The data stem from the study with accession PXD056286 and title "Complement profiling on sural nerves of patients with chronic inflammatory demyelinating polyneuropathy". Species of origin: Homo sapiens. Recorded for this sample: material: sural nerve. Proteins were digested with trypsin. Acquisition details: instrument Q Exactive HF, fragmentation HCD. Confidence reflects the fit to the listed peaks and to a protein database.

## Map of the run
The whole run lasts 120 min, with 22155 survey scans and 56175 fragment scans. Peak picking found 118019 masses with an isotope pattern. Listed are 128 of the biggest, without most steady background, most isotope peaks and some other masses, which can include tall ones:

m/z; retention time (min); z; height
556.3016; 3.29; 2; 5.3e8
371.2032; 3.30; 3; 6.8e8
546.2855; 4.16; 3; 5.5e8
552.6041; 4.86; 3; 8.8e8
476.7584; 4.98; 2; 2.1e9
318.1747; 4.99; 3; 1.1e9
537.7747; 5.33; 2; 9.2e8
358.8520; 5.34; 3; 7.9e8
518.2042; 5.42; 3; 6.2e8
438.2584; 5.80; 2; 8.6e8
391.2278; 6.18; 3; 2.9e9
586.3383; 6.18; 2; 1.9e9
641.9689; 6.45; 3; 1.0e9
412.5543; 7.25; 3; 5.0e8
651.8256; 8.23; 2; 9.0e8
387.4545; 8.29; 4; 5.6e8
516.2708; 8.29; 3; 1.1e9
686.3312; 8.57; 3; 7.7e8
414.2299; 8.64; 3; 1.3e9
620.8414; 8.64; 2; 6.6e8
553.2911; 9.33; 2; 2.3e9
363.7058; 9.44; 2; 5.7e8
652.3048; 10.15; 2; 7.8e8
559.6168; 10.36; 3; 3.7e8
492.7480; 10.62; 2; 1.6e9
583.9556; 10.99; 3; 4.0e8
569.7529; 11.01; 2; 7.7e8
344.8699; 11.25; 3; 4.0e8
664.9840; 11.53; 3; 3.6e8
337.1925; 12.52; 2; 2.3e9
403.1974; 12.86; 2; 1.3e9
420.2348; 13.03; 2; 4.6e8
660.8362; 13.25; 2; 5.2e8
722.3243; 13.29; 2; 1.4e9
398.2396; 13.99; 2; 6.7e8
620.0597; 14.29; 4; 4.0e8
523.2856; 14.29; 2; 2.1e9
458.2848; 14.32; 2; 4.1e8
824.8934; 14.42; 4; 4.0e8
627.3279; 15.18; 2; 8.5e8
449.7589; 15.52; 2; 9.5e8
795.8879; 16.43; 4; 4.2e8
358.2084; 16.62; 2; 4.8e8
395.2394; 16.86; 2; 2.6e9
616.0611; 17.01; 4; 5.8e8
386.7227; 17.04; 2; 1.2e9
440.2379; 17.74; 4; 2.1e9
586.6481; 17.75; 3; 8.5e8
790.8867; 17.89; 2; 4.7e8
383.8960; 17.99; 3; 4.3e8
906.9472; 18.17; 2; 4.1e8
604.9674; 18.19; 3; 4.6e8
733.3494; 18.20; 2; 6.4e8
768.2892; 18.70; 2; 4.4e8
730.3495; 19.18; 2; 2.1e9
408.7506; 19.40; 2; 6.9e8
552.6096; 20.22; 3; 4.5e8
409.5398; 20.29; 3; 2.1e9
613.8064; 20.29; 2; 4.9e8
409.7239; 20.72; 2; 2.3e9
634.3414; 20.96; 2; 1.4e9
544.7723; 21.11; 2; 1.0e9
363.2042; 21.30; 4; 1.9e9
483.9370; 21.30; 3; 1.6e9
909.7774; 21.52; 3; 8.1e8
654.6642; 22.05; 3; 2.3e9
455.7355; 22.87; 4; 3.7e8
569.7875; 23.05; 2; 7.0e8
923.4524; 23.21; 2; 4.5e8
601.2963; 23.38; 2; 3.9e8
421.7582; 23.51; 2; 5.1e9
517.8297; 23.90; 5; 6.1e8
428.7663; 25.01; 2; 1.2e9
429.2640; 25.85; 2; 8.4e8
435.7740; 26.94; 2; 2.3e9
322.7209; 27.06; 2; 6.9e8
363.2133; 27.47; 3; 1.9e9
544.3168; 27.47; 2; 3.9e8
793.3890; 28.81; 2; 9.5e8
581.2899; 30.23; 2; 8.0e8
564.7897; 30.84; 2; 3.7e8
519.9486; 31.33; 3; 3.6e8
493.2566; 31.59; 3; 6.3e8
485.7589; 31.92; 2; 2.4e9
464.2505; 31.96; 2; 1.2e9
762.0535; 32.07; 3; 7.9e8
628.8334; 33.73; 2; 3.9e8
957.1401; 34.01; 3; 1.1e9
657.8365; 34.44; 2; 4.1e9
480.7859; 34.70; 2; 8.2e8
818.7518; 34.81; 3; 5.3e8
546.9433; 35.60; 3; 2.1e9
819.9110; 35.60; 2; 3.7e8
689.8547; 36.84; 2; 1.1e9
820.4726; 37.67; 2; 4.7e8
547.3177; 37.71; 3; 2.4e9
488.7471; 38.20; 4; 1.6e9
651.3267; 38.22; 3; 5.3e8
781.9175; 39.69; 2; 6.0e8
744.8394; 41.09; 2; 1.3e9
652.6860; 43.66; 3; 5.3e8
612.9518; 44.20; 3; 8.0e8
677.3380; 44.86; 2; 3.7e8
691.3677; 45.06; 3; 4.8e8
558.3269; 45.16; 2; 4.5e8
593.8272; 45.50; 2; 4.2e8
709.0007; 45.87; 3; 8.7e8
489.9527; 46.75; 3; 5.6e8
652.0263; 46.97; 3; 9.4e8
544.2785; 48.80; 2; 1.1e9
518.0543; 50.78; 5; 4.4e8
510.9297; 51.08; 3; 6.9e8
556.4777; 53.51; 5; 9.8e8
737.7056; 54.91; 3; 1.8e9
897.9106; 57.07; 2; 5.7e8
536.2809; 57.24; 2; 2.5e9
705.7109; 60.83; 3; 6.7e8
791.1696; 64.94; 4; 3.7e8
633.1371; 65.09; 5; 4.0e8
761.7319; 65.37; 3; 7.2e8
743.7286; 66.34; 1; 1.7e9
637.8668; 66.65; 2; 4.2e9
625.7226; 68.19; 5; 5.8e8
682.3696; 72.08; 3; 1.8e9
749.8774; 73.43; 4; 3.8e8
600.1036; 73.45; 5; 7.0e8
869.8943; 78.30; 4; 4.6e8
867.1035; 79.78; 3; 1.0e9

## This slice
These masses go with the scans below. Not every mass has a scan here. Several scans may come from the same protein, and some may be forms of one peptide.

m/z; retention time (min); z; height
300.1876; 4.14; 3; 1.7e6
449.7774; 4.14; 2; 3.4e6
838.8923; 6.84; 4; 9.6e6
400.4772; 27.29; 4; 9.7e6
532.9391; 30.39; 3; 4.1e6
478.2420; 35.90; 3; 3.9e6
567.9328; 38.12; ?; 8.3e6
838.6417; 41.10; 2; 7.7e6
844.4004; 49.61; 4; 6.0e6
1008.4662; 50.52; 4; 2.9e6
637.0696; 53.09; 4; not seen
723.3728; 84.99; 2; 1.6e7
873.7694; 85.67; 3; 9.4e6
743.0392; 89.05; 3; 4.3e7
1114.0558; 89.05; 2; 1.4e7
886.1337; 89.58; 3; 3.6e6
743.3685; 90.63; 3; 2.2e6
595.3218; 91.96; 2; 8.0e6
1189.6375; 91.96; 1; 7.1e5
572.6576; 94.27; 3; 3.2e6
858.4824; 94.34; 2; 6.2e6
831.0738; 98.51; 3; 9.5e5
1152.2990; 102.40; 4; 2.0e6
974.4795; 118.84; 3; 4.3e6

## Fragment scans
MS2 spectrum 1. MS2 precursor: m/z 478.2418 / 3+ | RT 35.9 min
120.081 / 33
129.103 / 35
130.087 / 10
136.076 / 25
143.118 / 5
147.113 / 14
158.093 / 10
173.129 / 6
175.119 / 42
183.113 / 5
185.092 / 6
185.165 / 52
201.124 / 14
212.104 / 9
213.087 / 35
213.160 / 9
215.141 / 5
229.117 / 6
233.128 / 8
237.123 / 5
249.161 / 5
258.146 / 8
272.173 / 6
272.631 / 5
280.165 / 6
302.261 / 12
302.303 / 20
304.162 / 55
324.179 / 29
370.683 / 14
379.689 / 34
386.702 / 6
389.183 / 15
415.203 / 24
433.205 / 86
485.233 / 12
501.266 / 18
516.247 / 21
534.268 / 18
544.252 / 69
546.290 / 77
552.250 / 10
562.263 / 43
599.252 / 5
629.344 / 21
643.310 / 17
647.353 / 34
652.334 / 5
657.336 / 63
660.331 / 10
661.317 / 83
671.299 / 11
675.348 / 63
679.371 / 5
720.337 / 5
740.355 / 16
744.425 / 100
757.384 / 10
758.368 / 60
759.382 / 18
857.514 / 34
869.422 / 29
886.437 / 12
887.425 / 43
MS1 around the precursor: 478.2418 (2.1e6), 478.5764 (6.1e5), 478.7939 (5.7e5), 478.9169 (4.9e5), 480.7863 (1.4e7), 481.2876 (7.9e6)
Ion assignments: 175.119: y1, 304.162: y2, 433.205: y3, 546.290: y4, 661.317: y5, 758.368: y6, 379.689: y6^2, 652.334: y10^2, 562.263: b4, 675.348: b5, 386.702: b6^2, 887.425: b7, 158.093: y1-17, 643.310: y5-18, 740.355: y6-18, 370.683: y6-18^2, 544.252: b4-18, 272.631: b4-18^2, 657.336: b5-18, 869.422: b7-18, 534.268: a4, 647.353: a5, 185.092: int(PN[+0.9840]-28), 201.124: int(N[+0.9840]I-28), 213.087: int(PN[+0.9840]), 229.117: int(N[+0.9840]I), 120.081: immonium F
Shortlist: {"EFRELPN[+0.9840]IEER": 0.99}

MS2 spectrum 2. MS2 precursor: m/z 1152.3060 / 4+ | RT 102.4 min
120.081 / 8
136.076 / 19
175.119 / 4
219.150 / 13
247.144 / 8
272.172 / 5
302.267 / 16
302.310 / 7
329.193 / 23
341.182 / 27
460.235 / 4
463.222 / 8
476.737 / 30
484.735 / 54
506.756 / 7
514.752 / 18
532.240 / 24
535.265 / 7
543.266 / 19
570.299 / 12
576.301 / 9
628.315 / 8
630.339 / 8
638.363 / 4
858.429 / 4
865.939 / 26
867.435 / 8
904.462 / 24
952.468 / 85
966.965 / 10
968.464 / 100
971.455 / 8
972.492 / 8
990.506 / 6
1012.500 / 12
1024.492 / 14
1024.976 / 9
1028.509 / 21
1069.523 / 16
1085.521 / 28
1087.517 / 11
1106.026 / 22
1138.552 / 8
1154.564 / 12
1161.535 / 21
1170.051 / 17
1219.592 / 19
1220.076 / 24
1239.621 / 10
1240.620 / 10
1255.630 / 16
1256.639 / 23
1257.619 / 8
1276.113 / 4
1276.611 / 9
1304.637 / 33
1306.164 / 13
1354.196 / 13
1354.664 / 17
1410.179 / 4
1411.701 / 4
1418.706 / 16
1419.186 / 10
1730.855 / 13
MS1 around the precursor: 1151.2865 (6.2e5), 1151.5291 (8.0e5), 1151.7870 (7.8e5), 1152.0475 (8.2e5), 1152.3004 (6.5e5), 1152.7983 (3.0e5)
Ion assignments: 175.119: y1, 638.363: y5, 1730.855: y14, 865.939: y14^2, 966.965: y16^2, 1024.492: y17^2, 1106.026: y18^2, 1170.051: y19^2, 1219.592: y20^2, 1276.113: y21^2, 1304.637: y22^2, 1012.500: y26^3, 247.144: b2, 463.222: b4, 576.301: b5, 990.506: b9, 1161.535: y19-17^2, 972.492: b9-18, 219.150: a2, 120.081: immonium F, 136.076: immonium Y, 1276.611: y21^2 M+1
Shortlist: {"FVSEIVDTVYEDGDSIQVGLVQYN[+0.9840]SDPTDEFFLKDFSTKR at M+2": 0.90}

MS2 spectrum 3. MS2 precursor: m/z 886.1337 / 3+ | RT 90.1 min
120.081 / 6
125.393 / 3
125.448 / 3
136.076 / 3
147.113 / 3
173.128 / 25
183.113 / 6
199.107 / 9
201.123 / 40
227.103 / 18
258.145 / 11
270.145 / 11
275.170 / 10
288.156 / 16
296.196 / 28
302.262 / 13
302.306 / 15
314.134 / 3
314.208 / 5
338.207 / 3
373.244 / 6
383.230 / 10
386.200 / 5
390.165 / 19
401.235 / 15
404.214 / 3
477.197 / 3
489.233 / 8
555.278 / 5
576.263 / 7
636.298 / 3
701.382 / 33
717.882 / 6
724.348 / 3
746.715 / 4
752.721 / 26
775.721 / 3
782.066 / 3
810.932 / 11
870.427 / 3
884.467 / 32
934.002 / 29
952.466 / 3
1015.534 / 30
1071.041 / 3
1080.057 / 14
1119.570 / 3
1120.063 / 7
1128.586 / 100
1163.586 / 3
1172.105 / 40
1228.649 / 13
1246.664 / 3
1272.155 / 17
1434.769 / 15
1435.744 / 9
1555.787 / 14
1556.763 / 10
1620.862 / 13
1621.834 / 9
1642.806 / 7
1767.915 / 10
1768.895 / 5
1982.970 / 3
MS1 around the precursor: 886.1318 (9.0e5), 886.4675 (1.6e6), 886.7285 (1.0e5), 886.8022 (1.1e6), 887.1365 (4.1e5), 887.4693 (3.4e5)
Ion assignments: 147.113: y1, 275.170: y2, 404.214: y3, 701.382: y6, 1434.769: y12, 717.882: y12^2, 1620.862: y14, 810.932: y14^2, 1767.915: y15, 884.467: y15^2, 934.002: y16^2, 1015.534: y17^2, 1080.057: y18^2, 1128.586: y19^2, 1172.105: y20^2, 1228.649: y21^2, 1272.155: y22^2, 201.123: b2, 314.208: b3, 401.235: b4, 258.145: y2-17, 386.200: y3-18, 1071.041: y18-18^2, 1119.570: y19-18^2, 1120.063: y19-17^2, 1163.586: y20-17^2, 183.113: b2-18, 296.196: b3-18, 383.230: b4-18, 173.128: a2, 373.244: a4, 199.107: int(PE-28), 227.103: int(PE), 270.145: int(SLS-18), 288.156: int(SLS), 314.134: int(SPE), 390.165: int(PEY), 477.197: int(SPEY), 489.233: int(PEYV), 555.278: int(PSLEQ), 636.298: int(PEYVF), 120.081: immonium F, 136.076: immonium Y
Shortlist: {"ISLSPEYVFSVSTFRELPSLEQK": 0.99}

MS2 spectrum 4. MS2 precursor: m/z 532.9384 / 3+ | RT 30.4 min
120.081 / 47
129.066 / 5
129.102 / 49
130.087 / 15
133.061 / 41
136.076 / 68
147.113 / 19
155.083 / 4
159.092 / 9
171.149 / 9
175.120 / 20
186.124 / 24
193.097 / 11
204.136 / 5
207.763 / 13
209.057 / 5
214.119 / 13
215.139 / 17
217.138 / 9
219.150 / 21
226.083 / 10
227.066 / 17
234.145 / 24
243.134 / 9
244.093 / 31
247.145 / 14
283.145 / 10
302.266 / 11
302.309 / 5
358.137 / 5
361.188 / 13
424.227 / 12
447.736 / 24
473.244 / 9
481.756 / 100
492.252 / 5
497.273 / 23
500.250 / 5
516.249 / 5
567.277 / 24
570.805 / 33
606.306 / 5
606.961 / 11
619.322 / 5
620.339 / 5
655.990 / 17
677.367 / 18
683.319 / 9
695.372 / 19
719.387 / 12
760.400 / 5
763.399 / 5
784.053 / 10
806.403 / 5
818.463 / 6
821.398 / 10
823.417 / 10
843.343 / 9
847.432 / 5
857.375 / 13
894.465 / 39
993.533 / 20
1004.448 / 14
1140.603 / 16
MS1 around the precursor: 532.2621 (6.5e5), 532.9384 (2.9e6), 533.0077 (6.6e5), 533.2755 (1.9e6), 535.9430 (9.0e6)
Ion assignments: 147.113: y1, 234.145: y2, 567.277: y5, 695.372: y6, 894.465: y8, 447.736: y8^2, 993.533: y9, 497.273: y9^2, 1140.603: y10, 570.805: y10^2, 620.339: y11^2, 677.367: y12^2, 244.093: b2, 358.137: b3, 129.102: y1-18, 130.087: y1-17, 806.403: y7-17, 226.083: b2-18, 227.066: b2-17, 361.188: int(NVF), 120.081: immonium F
Shortlist: {"DQNVFVAQKGFESK": 0.99}

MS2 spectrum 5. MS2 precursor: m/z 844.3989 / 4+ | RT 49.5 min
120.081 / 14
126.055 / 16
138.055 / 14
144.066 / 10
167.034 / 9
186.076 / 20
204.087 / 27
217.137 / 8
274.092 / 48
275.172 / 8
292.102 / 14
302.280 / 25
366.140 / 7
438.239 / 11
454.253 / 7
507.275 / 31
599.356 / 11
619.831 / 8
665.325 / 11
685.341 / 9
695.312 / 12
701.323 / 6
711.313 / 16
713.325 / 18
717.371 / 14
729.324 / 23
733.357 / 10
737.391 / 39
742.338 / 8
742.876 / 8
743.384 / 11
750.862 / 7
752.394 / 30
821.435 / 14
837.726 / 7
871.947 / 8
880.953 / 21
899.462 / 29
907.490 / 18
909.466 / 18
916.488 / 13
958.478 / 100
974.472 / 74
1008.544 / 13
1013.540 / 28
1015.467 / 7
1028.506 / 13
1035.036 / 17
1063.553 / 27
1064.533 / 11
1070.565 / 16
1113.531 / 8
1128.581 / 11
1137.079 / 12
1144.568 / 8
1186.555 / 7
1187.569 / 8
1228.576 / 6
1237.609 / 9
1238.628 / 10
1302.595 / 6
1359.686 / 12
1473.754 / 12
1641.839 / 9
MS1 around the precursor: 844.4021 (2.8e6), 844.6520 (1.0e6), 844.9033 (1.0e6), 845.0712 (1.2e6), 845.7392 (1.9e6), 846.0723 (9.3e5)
Ion assignments: nothing assigned
Shortlist: no confident match

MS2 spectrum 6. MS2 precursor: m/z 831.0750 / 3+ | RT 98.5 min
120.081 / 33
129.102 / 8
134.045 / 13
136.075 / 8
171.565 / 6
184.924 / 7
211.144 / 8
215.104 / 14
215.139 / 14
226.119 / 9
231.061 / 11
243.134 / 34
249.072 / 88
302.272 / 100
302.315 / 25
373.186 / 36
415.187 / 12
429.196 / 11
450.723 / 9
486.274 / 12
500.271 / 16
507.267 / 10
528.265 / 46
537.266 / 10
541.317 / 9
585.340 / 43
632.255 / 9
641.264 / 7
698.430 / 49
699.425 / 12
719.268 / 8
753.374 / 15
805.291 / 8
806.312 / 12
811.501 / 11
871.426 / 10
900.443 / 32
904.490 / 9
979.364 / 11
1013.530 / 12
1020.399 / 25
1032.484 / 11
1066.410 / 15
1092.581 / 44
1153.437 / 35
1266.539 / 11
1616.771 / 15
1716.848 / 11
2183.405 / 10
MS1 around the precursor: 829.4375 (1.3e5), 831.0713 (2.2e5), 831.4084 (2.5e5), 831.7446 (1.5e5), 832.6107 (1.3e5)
Ion assignments: 134.045: y1, 249.072: y2, 1066.410: y10, 1153.437: y11, 1266.539: y12, 243.134: b2, 429.196: b4, 528.265: b5, 753.374: b7, 900.443: b8, 1013.530: b9, 231.061: y2-18, 215.139: a2, 500.271: a5, 373.186: int(PQF), 585.340: int(PQFLV), 120.081: immonium F
Shortlist: {"IEEGVPQFLVLISSGKSDDEVDD": 0.99}

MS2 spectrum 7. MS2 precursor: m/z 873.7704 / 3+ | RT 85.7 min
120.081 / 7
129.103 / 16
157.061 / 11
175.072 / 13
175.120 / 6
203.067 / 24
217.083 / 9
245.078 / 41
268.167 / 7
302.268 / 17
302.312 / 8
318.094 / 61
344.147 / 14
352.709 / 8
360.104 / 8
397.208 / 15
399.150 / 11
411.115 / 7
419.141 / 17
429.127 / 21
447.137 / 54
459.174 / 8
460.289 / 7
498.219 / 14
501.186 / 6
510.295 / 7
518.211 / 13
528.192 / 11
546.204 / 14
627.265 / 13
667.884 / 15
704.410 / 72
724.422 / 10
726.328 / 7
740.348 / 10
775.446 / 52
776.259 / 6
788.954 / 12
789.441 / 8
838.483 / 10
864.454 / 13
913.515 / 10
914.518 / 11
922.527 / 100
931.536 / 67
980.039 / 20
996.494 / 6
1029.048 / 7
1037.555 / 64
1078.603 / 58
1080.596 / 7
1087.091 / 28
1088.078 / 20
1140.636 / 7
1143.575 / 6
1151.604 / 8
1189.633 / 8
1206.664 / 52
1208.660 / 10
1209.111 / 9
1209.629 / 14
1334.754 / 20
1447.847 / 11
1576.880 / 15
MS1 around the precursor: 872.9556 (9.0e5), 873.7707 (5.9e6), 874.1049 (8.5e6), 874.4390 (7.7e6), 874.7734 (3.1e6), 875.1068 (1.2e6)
Ion assignments: 175.120: y1, 460.289: y4, 704.410: y6, 352.709: y6^2, 775.446: y7, 931.536: y9, 1078.603: y10, 1206.664: y11, 1334.754: y12, 667.884: y12^2, 1447.847: y13, 724.422: y13^2, 1576.880: y14, 788.954: y14^2, 838.483: y15^2, 922.527: y17^2, 980.039: y18^2, 1037.555: y19^2, 1087.091: y20^2, 1151.604: y21^2, 1209.111: y22^2, 203.067: b2, 318.094: b3, 447.137: b4, 546.204: b5, 776.259: b7, 914.518: y9-17, 1189.633: y11-17, 1029.048: y19-17^2, 429.127: b4-18, 528.192: b5-18, 175.072: a2, 419.141: a4, 518.211: a5, 217.083: int(DE-28), 245.078: int(DE), 268.167: int(PAV), 344.147: int(DEV), 360.104: int(DDE), 397.208: int(PAVE), 399.150: int(DDPA), 459.174: int(DDEV), 510.295: int(PAVEL), 120.081: immonium F
Shortlist: {"SDDEVDDPAVELKQFGVAPFTIAR": 0.99}

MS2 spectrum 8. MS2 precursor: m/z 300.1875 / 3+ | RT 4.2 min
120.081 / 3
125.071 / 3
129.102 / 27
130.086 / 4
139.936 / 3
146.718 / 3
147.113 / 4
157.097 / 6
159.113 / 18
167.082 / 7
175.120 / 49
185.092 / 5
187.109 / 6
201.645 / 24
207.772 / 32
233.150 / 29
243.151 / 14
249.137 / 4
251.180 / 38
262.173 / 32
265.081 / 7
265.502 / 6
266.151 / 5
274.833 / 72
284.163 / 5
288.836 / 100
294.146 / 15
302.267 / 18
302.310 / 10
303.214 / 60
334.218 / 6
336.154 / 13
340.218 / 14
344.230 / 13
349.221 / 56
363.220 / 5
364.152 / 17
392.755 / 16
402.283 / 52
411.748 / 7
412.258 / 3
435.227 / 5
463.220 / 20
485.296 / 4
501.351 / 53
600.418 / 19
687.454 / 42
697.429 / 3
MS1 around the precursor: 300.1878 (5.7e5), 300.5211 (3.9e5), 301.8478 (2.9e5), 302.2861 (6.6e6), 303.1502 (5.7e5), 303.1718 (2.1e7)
Ion assignments: 175.120: y1, 303.214: y2, 402.283: y3, 201.645: y3^2, 501.351: y4, 251.180: y4^2, 600.418: y5, 687.454: y6, 344.230: y6^2, 392.755: y7^2, 262.173: y7^3, 266.151: int(PSV-18), 284.163: int(PSV)
Shortlist: {"NPSVVVKR": 0.99}

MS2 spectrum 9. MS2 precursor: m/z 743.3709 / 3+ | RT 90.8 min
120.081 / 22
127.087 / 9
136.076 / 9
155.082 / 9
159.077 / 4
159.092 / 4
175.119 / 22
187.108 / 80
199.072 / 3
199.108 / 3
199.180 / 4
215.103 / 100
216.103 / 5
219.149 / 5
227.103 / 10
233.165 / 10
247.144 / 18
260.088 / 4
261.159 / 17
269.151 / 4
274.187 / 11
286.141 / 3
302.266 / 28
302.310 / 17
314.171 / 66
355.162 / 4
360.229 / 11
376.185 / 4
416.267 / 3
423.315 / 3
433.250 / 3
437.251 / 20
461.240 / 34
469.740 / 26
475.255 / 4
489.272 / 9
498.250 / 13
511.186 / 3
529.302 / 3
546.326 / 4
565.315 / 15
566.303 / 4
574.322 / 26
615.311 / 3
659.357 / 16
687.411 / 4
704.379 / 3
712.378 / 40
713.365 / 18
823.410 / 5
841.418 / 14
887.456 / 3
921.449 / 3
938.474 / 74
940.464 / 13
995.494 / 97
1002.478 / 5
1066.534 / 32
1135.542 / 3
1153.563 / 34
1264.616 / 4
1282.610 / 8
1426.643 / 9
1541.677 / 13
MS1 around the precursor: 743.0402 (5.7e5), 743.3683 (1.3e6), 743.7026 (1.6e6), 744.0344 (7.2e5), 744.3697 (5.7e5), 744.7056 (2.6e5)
Ion assignments: 175.119: y1, 274.187: y2, 437.251: y3, 565.315: y4, 712.378: y5, 841.418: y6, 938.474: y7, 469.740: y7^2, 995.494: y8, 498.250: y8^2, 1066.534: y9, 1153.563: y10, 1282.610: y11, 1541.677: y14, 215.103: b2, 314.171: b3, 461.240: b4, 574.322: b5, 687.411: b6, 823.410: y6-18, 921.449: y7-17, 187.108: a2, 546.326: a5, 127.087: int(GP-28), 155.082: int(GP), 159.077: int(SA), 199.108: int(PE-28), 219.149: int(VF-28), 227.103: int(PE), 233.165: int(FL-28), 247.144: int(VF), 260.088: int(DGS), 261.159: int(FL), 286.141: int(IDG), 355.162: int(AGPE), 360.229: int(VFL), 489.272: int(FLID), 120.081: immonium F, 136.076: immonium Y
Shortlist: {"DVVFLIDGSQ[+0.9840]SAGPEFQYVR": 0.85, "DVVFLIDGSQSAGPEFQYVR at M+1": 0.10}
A deamidated peptide is hard to tell from a heavier isotope of the unmodified one.

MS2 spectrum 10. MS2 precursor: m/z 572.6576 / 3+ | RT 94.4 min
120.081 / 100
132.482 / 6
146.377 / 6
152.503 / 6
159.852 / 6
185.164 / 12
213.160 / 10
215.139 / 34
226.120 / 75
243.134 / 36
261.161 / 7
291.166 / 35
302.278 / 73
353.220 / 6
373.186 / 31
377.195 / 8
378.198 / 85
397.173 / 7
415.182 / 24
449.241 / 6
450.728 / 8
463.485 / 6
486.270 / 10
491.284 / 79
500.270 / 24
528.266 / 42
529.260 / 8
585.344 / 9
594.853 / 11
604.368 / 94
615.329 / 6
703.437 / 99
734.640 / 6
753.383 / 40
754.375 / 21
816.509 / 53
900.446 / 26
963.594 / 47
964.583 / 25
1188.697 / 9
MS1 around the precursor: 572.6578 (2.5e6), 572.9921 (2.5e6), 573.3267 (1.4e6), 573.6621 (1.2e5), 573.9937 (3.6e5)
Relative to scan 6, this peptide measures about 775.25 Da lighter. The peaks in common include scan 6's b2, b5, b7 and b8. Shifted by that mass: scan 6's y10 to 291.166 (y3 here), y12 to 491.284 (y5 here).
Ion assignments: 291.166: y3, 378.198: y4, 491.284: y5, 604.368: y6, 703.437: y7, 963.594: y9, 1188.697: y11, 594.853: y11^2, 243.134: b2, 528.266: b5, 753.383: b7, 900.446: b8, 215.139: a2, 500.270: a5, 185.164: int(LV-28), 213.160: int(LV), 226.120: int(PQ), 261.161: int(FL), 373.186: int(PQF), 415.182: int(EEGV), 486.270: int(PQFL), 585.344: int(PQFLV), 120.081: immonium F
Shortlist: {"IEEGVPQFLVLISSGK": 0.99}

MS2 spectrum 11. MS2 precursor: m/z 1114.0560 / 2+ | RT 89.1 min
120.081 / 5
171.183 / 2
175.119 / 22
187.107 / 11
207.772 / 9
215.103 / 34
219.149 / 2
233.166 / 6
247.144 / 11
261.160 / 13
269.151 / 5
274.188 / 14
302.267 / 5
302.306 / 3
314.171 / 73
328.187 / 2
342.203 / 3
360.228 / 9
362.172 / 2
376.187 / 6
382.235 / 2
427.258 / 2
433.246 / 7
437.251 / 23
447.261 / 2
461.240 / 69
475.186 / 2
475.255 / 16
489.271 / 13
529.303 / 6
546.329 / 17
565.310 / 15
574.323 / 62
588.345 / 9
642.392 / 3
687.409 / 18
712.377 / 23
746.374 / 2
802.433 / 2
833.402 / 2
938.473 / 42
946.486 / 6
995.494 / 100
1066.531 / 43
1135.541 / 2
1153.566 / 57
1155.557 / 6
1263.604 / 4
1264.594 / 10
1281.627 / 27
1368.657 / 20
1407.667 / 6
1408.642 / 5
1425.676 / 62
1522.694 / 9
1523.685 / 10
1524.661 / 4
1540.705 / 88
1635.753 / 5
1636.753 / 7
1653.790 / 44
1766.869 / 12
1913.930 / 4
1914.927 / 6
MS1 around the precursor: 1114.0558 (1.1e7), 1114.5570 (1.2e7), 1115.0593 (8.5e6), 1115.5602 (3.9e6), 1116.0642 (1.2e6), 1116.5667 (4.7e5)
Against scan 9, this peptide measures about 0.99 Da lighter. The peaks in common include scan 9's y2, y3, y4, y5, y7, y8, y9 and y10. Moved by the same mass: that scan's y11 to 1281.627, y14 to 1540.705.
Ion assignments: 175.119: y1, 274.188: y2, 437.251: y3, 565.310: y4, 712.377: y5, 938.473: y7, 995.494: y8, 1066.531: y9, 1153.566: y10, 1281.627: y11, 1368.657: y12, 1425.676: y13, 1540.705: y14, 1653.790: y15, 1766.869: y16, 1913.930: y17, 215.103: b2, 314.171: b3, 461.240: b4, 574.323: b5, 687.409: b6, 802.433: b7, 946.486: b9, 1263.604: y11-18, 1264.594: y11-17, 1407.667: y13-18, 1408.642: y13-17, 1522.694: y14-18, 1523.685: y14-17, 1636.753: y15-17, 187.107: a2, 433.246: a4, 546.329: a5, 219.149: int(VF-28), 233.166: int(FL-28), 247.144: int(VF), 261.160: int(FL), 342.203: int(LID), 360.228: int(VFL), 489.271: int(FLID), 120.081: immonium F, 1914.927: y17 M+1
Shortlist: {"DVVFLIDGSQSAGPEFQYVR": 0.99}

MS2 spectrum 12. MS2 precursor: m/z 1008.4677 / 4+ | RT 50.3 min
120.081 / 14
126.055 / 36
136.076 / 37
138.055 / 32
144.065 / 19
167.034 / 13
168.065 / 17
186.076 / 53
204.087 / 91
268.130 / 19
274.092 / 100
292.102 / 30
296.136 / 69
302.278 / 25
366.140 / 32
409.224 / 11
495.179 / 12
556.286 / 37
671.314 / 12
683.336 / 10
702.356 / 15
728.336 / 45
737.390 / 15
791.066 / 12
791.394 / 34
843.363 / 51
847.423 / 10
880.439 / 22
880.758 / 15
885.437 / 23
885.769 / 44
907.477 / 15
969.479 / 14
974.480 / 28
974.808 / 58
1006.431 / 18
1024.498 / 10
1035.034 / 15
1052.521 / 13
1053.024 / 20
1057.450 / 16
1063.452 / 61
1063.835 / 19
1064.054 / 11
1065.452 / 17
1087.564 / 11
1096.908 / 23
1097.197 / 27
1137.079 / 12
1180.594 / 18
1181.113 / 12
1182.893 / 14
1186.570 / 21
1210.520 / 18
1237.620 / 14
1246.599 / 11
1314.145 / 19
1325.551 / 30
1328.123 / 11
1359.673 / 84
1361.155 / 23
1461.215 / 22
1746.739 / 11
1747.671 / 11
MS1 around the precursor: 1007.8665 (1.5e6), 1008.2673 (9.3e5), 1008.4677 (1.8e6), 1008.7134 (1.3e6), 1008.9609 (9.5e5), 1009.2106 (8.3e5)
Ion assignments: nothing assigned
Shortlist: none found

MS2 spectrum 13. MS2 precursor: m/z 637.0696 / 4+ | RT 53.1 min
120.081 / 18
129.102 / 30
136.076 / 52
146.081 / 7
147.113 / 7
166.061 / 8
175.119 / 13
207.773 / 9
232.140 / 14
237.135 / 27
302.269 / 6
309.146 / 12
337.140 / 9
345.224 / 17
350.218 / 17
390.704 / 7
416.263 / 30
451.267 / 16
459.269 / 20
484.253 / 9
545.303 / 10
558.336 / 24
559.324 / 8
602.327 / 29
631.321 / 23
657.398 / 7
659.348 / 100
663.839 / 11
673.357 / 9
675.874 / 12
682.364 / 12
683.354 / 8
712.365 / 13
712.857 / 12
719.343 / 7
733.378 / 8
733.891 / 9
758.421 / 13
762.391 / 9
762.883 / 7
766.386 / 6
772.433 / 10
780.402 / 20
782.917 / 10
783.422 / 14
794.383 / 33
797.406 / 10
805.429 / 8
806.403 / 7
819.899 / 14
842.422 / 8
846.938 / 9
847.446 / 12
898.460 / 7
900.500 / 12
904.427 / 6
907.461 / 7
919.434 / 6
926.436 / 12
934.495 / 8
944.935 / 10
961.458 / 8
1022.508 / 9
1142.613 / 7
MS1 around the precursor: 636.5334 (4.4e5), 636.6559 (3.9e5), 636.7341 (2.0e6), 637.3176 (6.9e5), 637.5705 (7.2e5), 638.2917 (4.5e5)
Ion assignments: 175.119: y1, 345.224: y3, 459.269: y4, 558.336: y5, 657.398: y6, 772.433: y7, 900.500: y8, 1142.613: y10, 762.391: y13^2, 819.899: y14^2, 484.253: b4, 631.321: b5, 794.383: b6, 907.461: b7, 1022.508: b8, 944.935: b15^2, 766.386: a6, 120.081: immonium F, 136.076: immonium Y
Shortlist: {"TRPEFYLN[+0.9840]SYMNKQDVVNAVR": 0.85, "TRPEFYLNSYMN[+0.9840]KQDVVNAVR": 0.10}
The peaks do not settle the modification site.

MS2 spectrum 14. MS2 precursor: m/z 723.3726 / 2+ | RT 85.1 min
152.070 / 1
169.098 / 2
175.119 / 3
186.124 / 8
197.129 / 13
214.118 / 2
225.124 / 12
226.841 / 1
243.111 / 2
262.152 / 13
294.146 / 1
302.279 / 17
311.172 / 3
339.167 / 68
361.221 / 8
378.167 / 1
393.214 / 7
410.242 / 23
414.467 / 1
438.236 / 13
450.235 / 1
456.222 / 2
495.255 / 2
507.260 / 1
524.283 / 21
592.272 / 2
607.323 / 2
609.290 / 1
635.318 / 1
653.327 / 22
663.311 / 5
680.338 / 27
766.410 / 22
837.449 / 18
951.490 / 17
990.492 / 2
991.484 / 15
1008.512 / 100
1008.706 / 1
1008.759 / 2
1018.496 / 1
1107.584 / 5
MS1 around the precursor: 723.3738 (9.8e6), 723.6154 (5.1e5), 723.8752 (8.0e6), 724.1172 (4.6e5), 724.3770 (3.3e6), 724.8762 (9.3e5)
Ion assignments: 175.119: y1, 262.152: y2, 361.221: y3, 524.283: y4, 653.327: y5, 766.410: y6, 837.449: y7, 951.490: y8, 1008.512: y9, 1107.584: y10, 225.124: b2, 339.167: b3, 438.236: b4, 495.255: b5, 680.338: b7, 507.260: y4-17, 635.318: y5-18, 991.484: y9-17, 592.272: b6-17, 663.311: b7-17, 197.129: a2, 311.172: a3, 410.242: a4, 186.124: int(NV-28), 214.118: int(NV), 243.111: int(GNA)
Shortlist: {"[-17.0265]-QINVGNALEYVSR": 0.99}

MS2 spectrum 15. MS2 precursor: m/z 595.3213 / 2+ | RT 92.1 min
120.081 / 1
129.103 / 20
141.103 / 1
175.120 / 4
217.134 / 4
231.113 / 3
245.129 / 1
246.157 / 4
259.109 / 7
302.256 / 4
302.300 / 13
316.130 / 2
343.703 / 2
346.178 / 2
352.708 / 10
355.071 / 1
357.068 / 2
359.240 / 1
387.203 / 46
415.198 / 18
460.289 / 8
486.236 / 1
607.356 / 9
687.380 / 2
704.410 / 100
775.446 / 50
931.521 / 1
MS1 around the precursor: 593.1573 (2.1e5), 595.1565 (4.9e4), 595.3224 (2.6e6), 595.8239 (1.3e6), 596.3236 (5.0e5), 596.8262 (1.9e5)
Against scan 7, this peptide measures about 1429.66 Da lighter. Recurring here: that scan's y1, y4, y6, y6^2 and y7.
Ion assignments: 175.120: y1, 246.157: y2, 359.240: y3, 460.289: y4, 607.356: y5, 704.410: y6, 352.708: y6^2, 775.446: y7, 259.109: b2, 316.130: b3, 415.198: b4, 486.236: b5, 687.380: y6-17, 343.703: y6-18^2, 231.113: a2, 387.203: a4, 217.134: int(PF-28), 245.129: int(PF), 346.178: int(PFT), 120.081: immonium F
Shortlist: {"[-17.0265]-QFGVAPFTIAR": 0.99}

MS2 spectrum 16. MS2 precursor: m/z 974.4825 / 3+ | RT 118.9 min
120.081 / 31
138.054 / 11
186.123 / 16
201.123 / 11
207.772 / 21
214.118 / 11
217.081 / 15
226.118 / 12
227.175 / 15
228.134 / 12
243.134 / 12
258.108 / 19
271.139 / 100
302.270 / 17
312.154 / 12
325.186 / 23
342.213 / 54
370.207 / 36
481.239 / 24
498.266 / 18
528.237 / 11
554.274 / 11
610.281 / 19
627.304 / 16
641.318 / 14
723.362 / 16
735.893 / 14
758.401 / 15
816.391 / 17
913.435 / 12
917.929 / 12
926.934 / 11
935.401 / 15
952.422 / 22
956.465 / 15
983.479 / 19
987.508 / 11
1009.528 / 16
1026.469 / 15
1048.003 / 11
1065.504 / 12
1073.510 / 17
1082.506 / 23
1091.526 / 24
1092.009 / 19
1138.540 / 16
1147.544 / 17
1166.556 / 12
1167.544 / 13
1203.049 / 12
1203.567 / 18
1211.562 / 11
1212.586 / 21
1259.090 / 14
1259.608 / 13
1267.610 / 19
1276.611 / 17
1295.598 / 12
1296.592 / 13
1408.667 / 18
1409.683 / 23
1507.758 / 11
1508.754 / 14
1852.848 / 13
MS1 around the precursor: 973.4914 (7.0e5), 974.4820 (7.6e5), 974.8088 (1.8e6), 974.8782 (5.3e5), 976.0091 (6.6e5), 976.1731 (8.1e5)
Ion assignments: 1167.544: y10, 1296.592: y11, 1409.683: y12, 1508.754: y13, 1852.848: y16, 926.934: y16^2, 983.479: y17^2, 1048.003: y18^2, 1091.526: y19^2, 1212.586: y21^2, 1276.611: y22^2, 271.139: b3, 370.207: b4, 498.266: b5, 627.304: b6, 956.465: b9, 935.401: y8-18, 917.929: y16-18^2, 1082.506: y19-18^2, 481.239: b5-17, 610.281: b6-17, 723.362: b7-17, 1267.610: b12-18, 1203.567: b22-17^2, 342.213: a4, 186.123: int(NV-28), 201.123: int(LS), 214.118: int(NV), 217.081: int(SE), 228.134: int(VQ), 243.134: int(EL), 258.108: int(QE)
Shortlist: {"VGNVQELSELSEQVLETLHDAMHETL": 0.90}

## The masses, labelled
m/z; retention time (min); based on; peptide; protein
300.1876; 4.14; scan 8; NPSVVVKR; COL6A3
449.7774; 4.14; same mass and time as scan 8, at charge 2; NPSVVVKR; COL6A3
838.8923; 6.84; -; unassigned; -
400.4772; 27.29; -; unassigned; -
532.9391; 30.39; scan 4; DQNVFVAQKGFESK; COL6A3
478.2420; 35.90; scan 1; EFRELPN[+0.9840]IEER; COL6A3
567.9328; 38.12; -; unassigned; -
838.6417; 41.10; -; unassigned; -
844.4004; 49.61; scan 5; unassigned; -
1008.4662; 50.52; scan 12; unassigned; -
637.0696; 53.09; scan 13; TRPEFYLN[+0.9840]SYMNKQDVVNAVR (site uncertain); COL6A3
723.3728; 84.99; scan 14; [-17.0265]-QINVGNALEYVSR; COL6A3
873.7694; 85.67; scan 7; SDDEVDDPAVELKQFGVAPFTIAR; COL6A3
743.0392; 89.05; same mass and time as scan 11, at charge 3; DVVFLIDGSQSAGPEFQYVR; COL6A3
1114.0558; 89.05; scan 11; DVVFLIDGSQSAGPEFQYVR; COL6A3
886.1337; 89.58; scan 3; ISLSPEYVFSVSTFRELPSLEQK; COL6A3
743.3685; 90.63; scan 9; DVVFLIDGSQ[+0.9840]SAGPEFQYVR; COL6A3
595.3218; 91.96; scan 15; [-17.0265]-QFGVAPFTIAR; COL6A3
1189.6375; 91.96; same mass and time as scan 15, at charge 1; [-17.0265]-QFGVAPFTIAR; COL6A3
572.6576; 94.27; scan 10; IEEGVPQFLVLISSGK; COL6A3
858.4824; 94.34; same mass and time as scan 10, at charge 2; IEEGVPQFLVLISSGK; COL6A3
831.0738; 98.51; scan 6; IEEGVPQFLVLISSGKSDDEVDD; COL6A3
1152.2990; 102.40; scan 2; FVSEIVDTVYEDGDSIQVGLVQYN[+0.9840]SDPTDEFFLKDFSTKR at M+2; COL6A3
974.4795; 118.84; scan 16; VGNVQELSELSEQVLETLHDAMHETL; COL6A3

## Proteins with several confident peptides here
- Scans 1, 2, 3, 4, 6, 7, 8, 9, 10, 11, 13, 14, 15 and 16: 13 peptides of Collagen alpha-3(VI) chain (COL6A3, P12111). These scans cover residues 1076-1096, 1150-1157, 1233-1252, 1309-1321, 1332-1371, 1381-1403, 1598-1608, 1661-1700, 1799-1824 and 1848-1861 of its 3177 residues.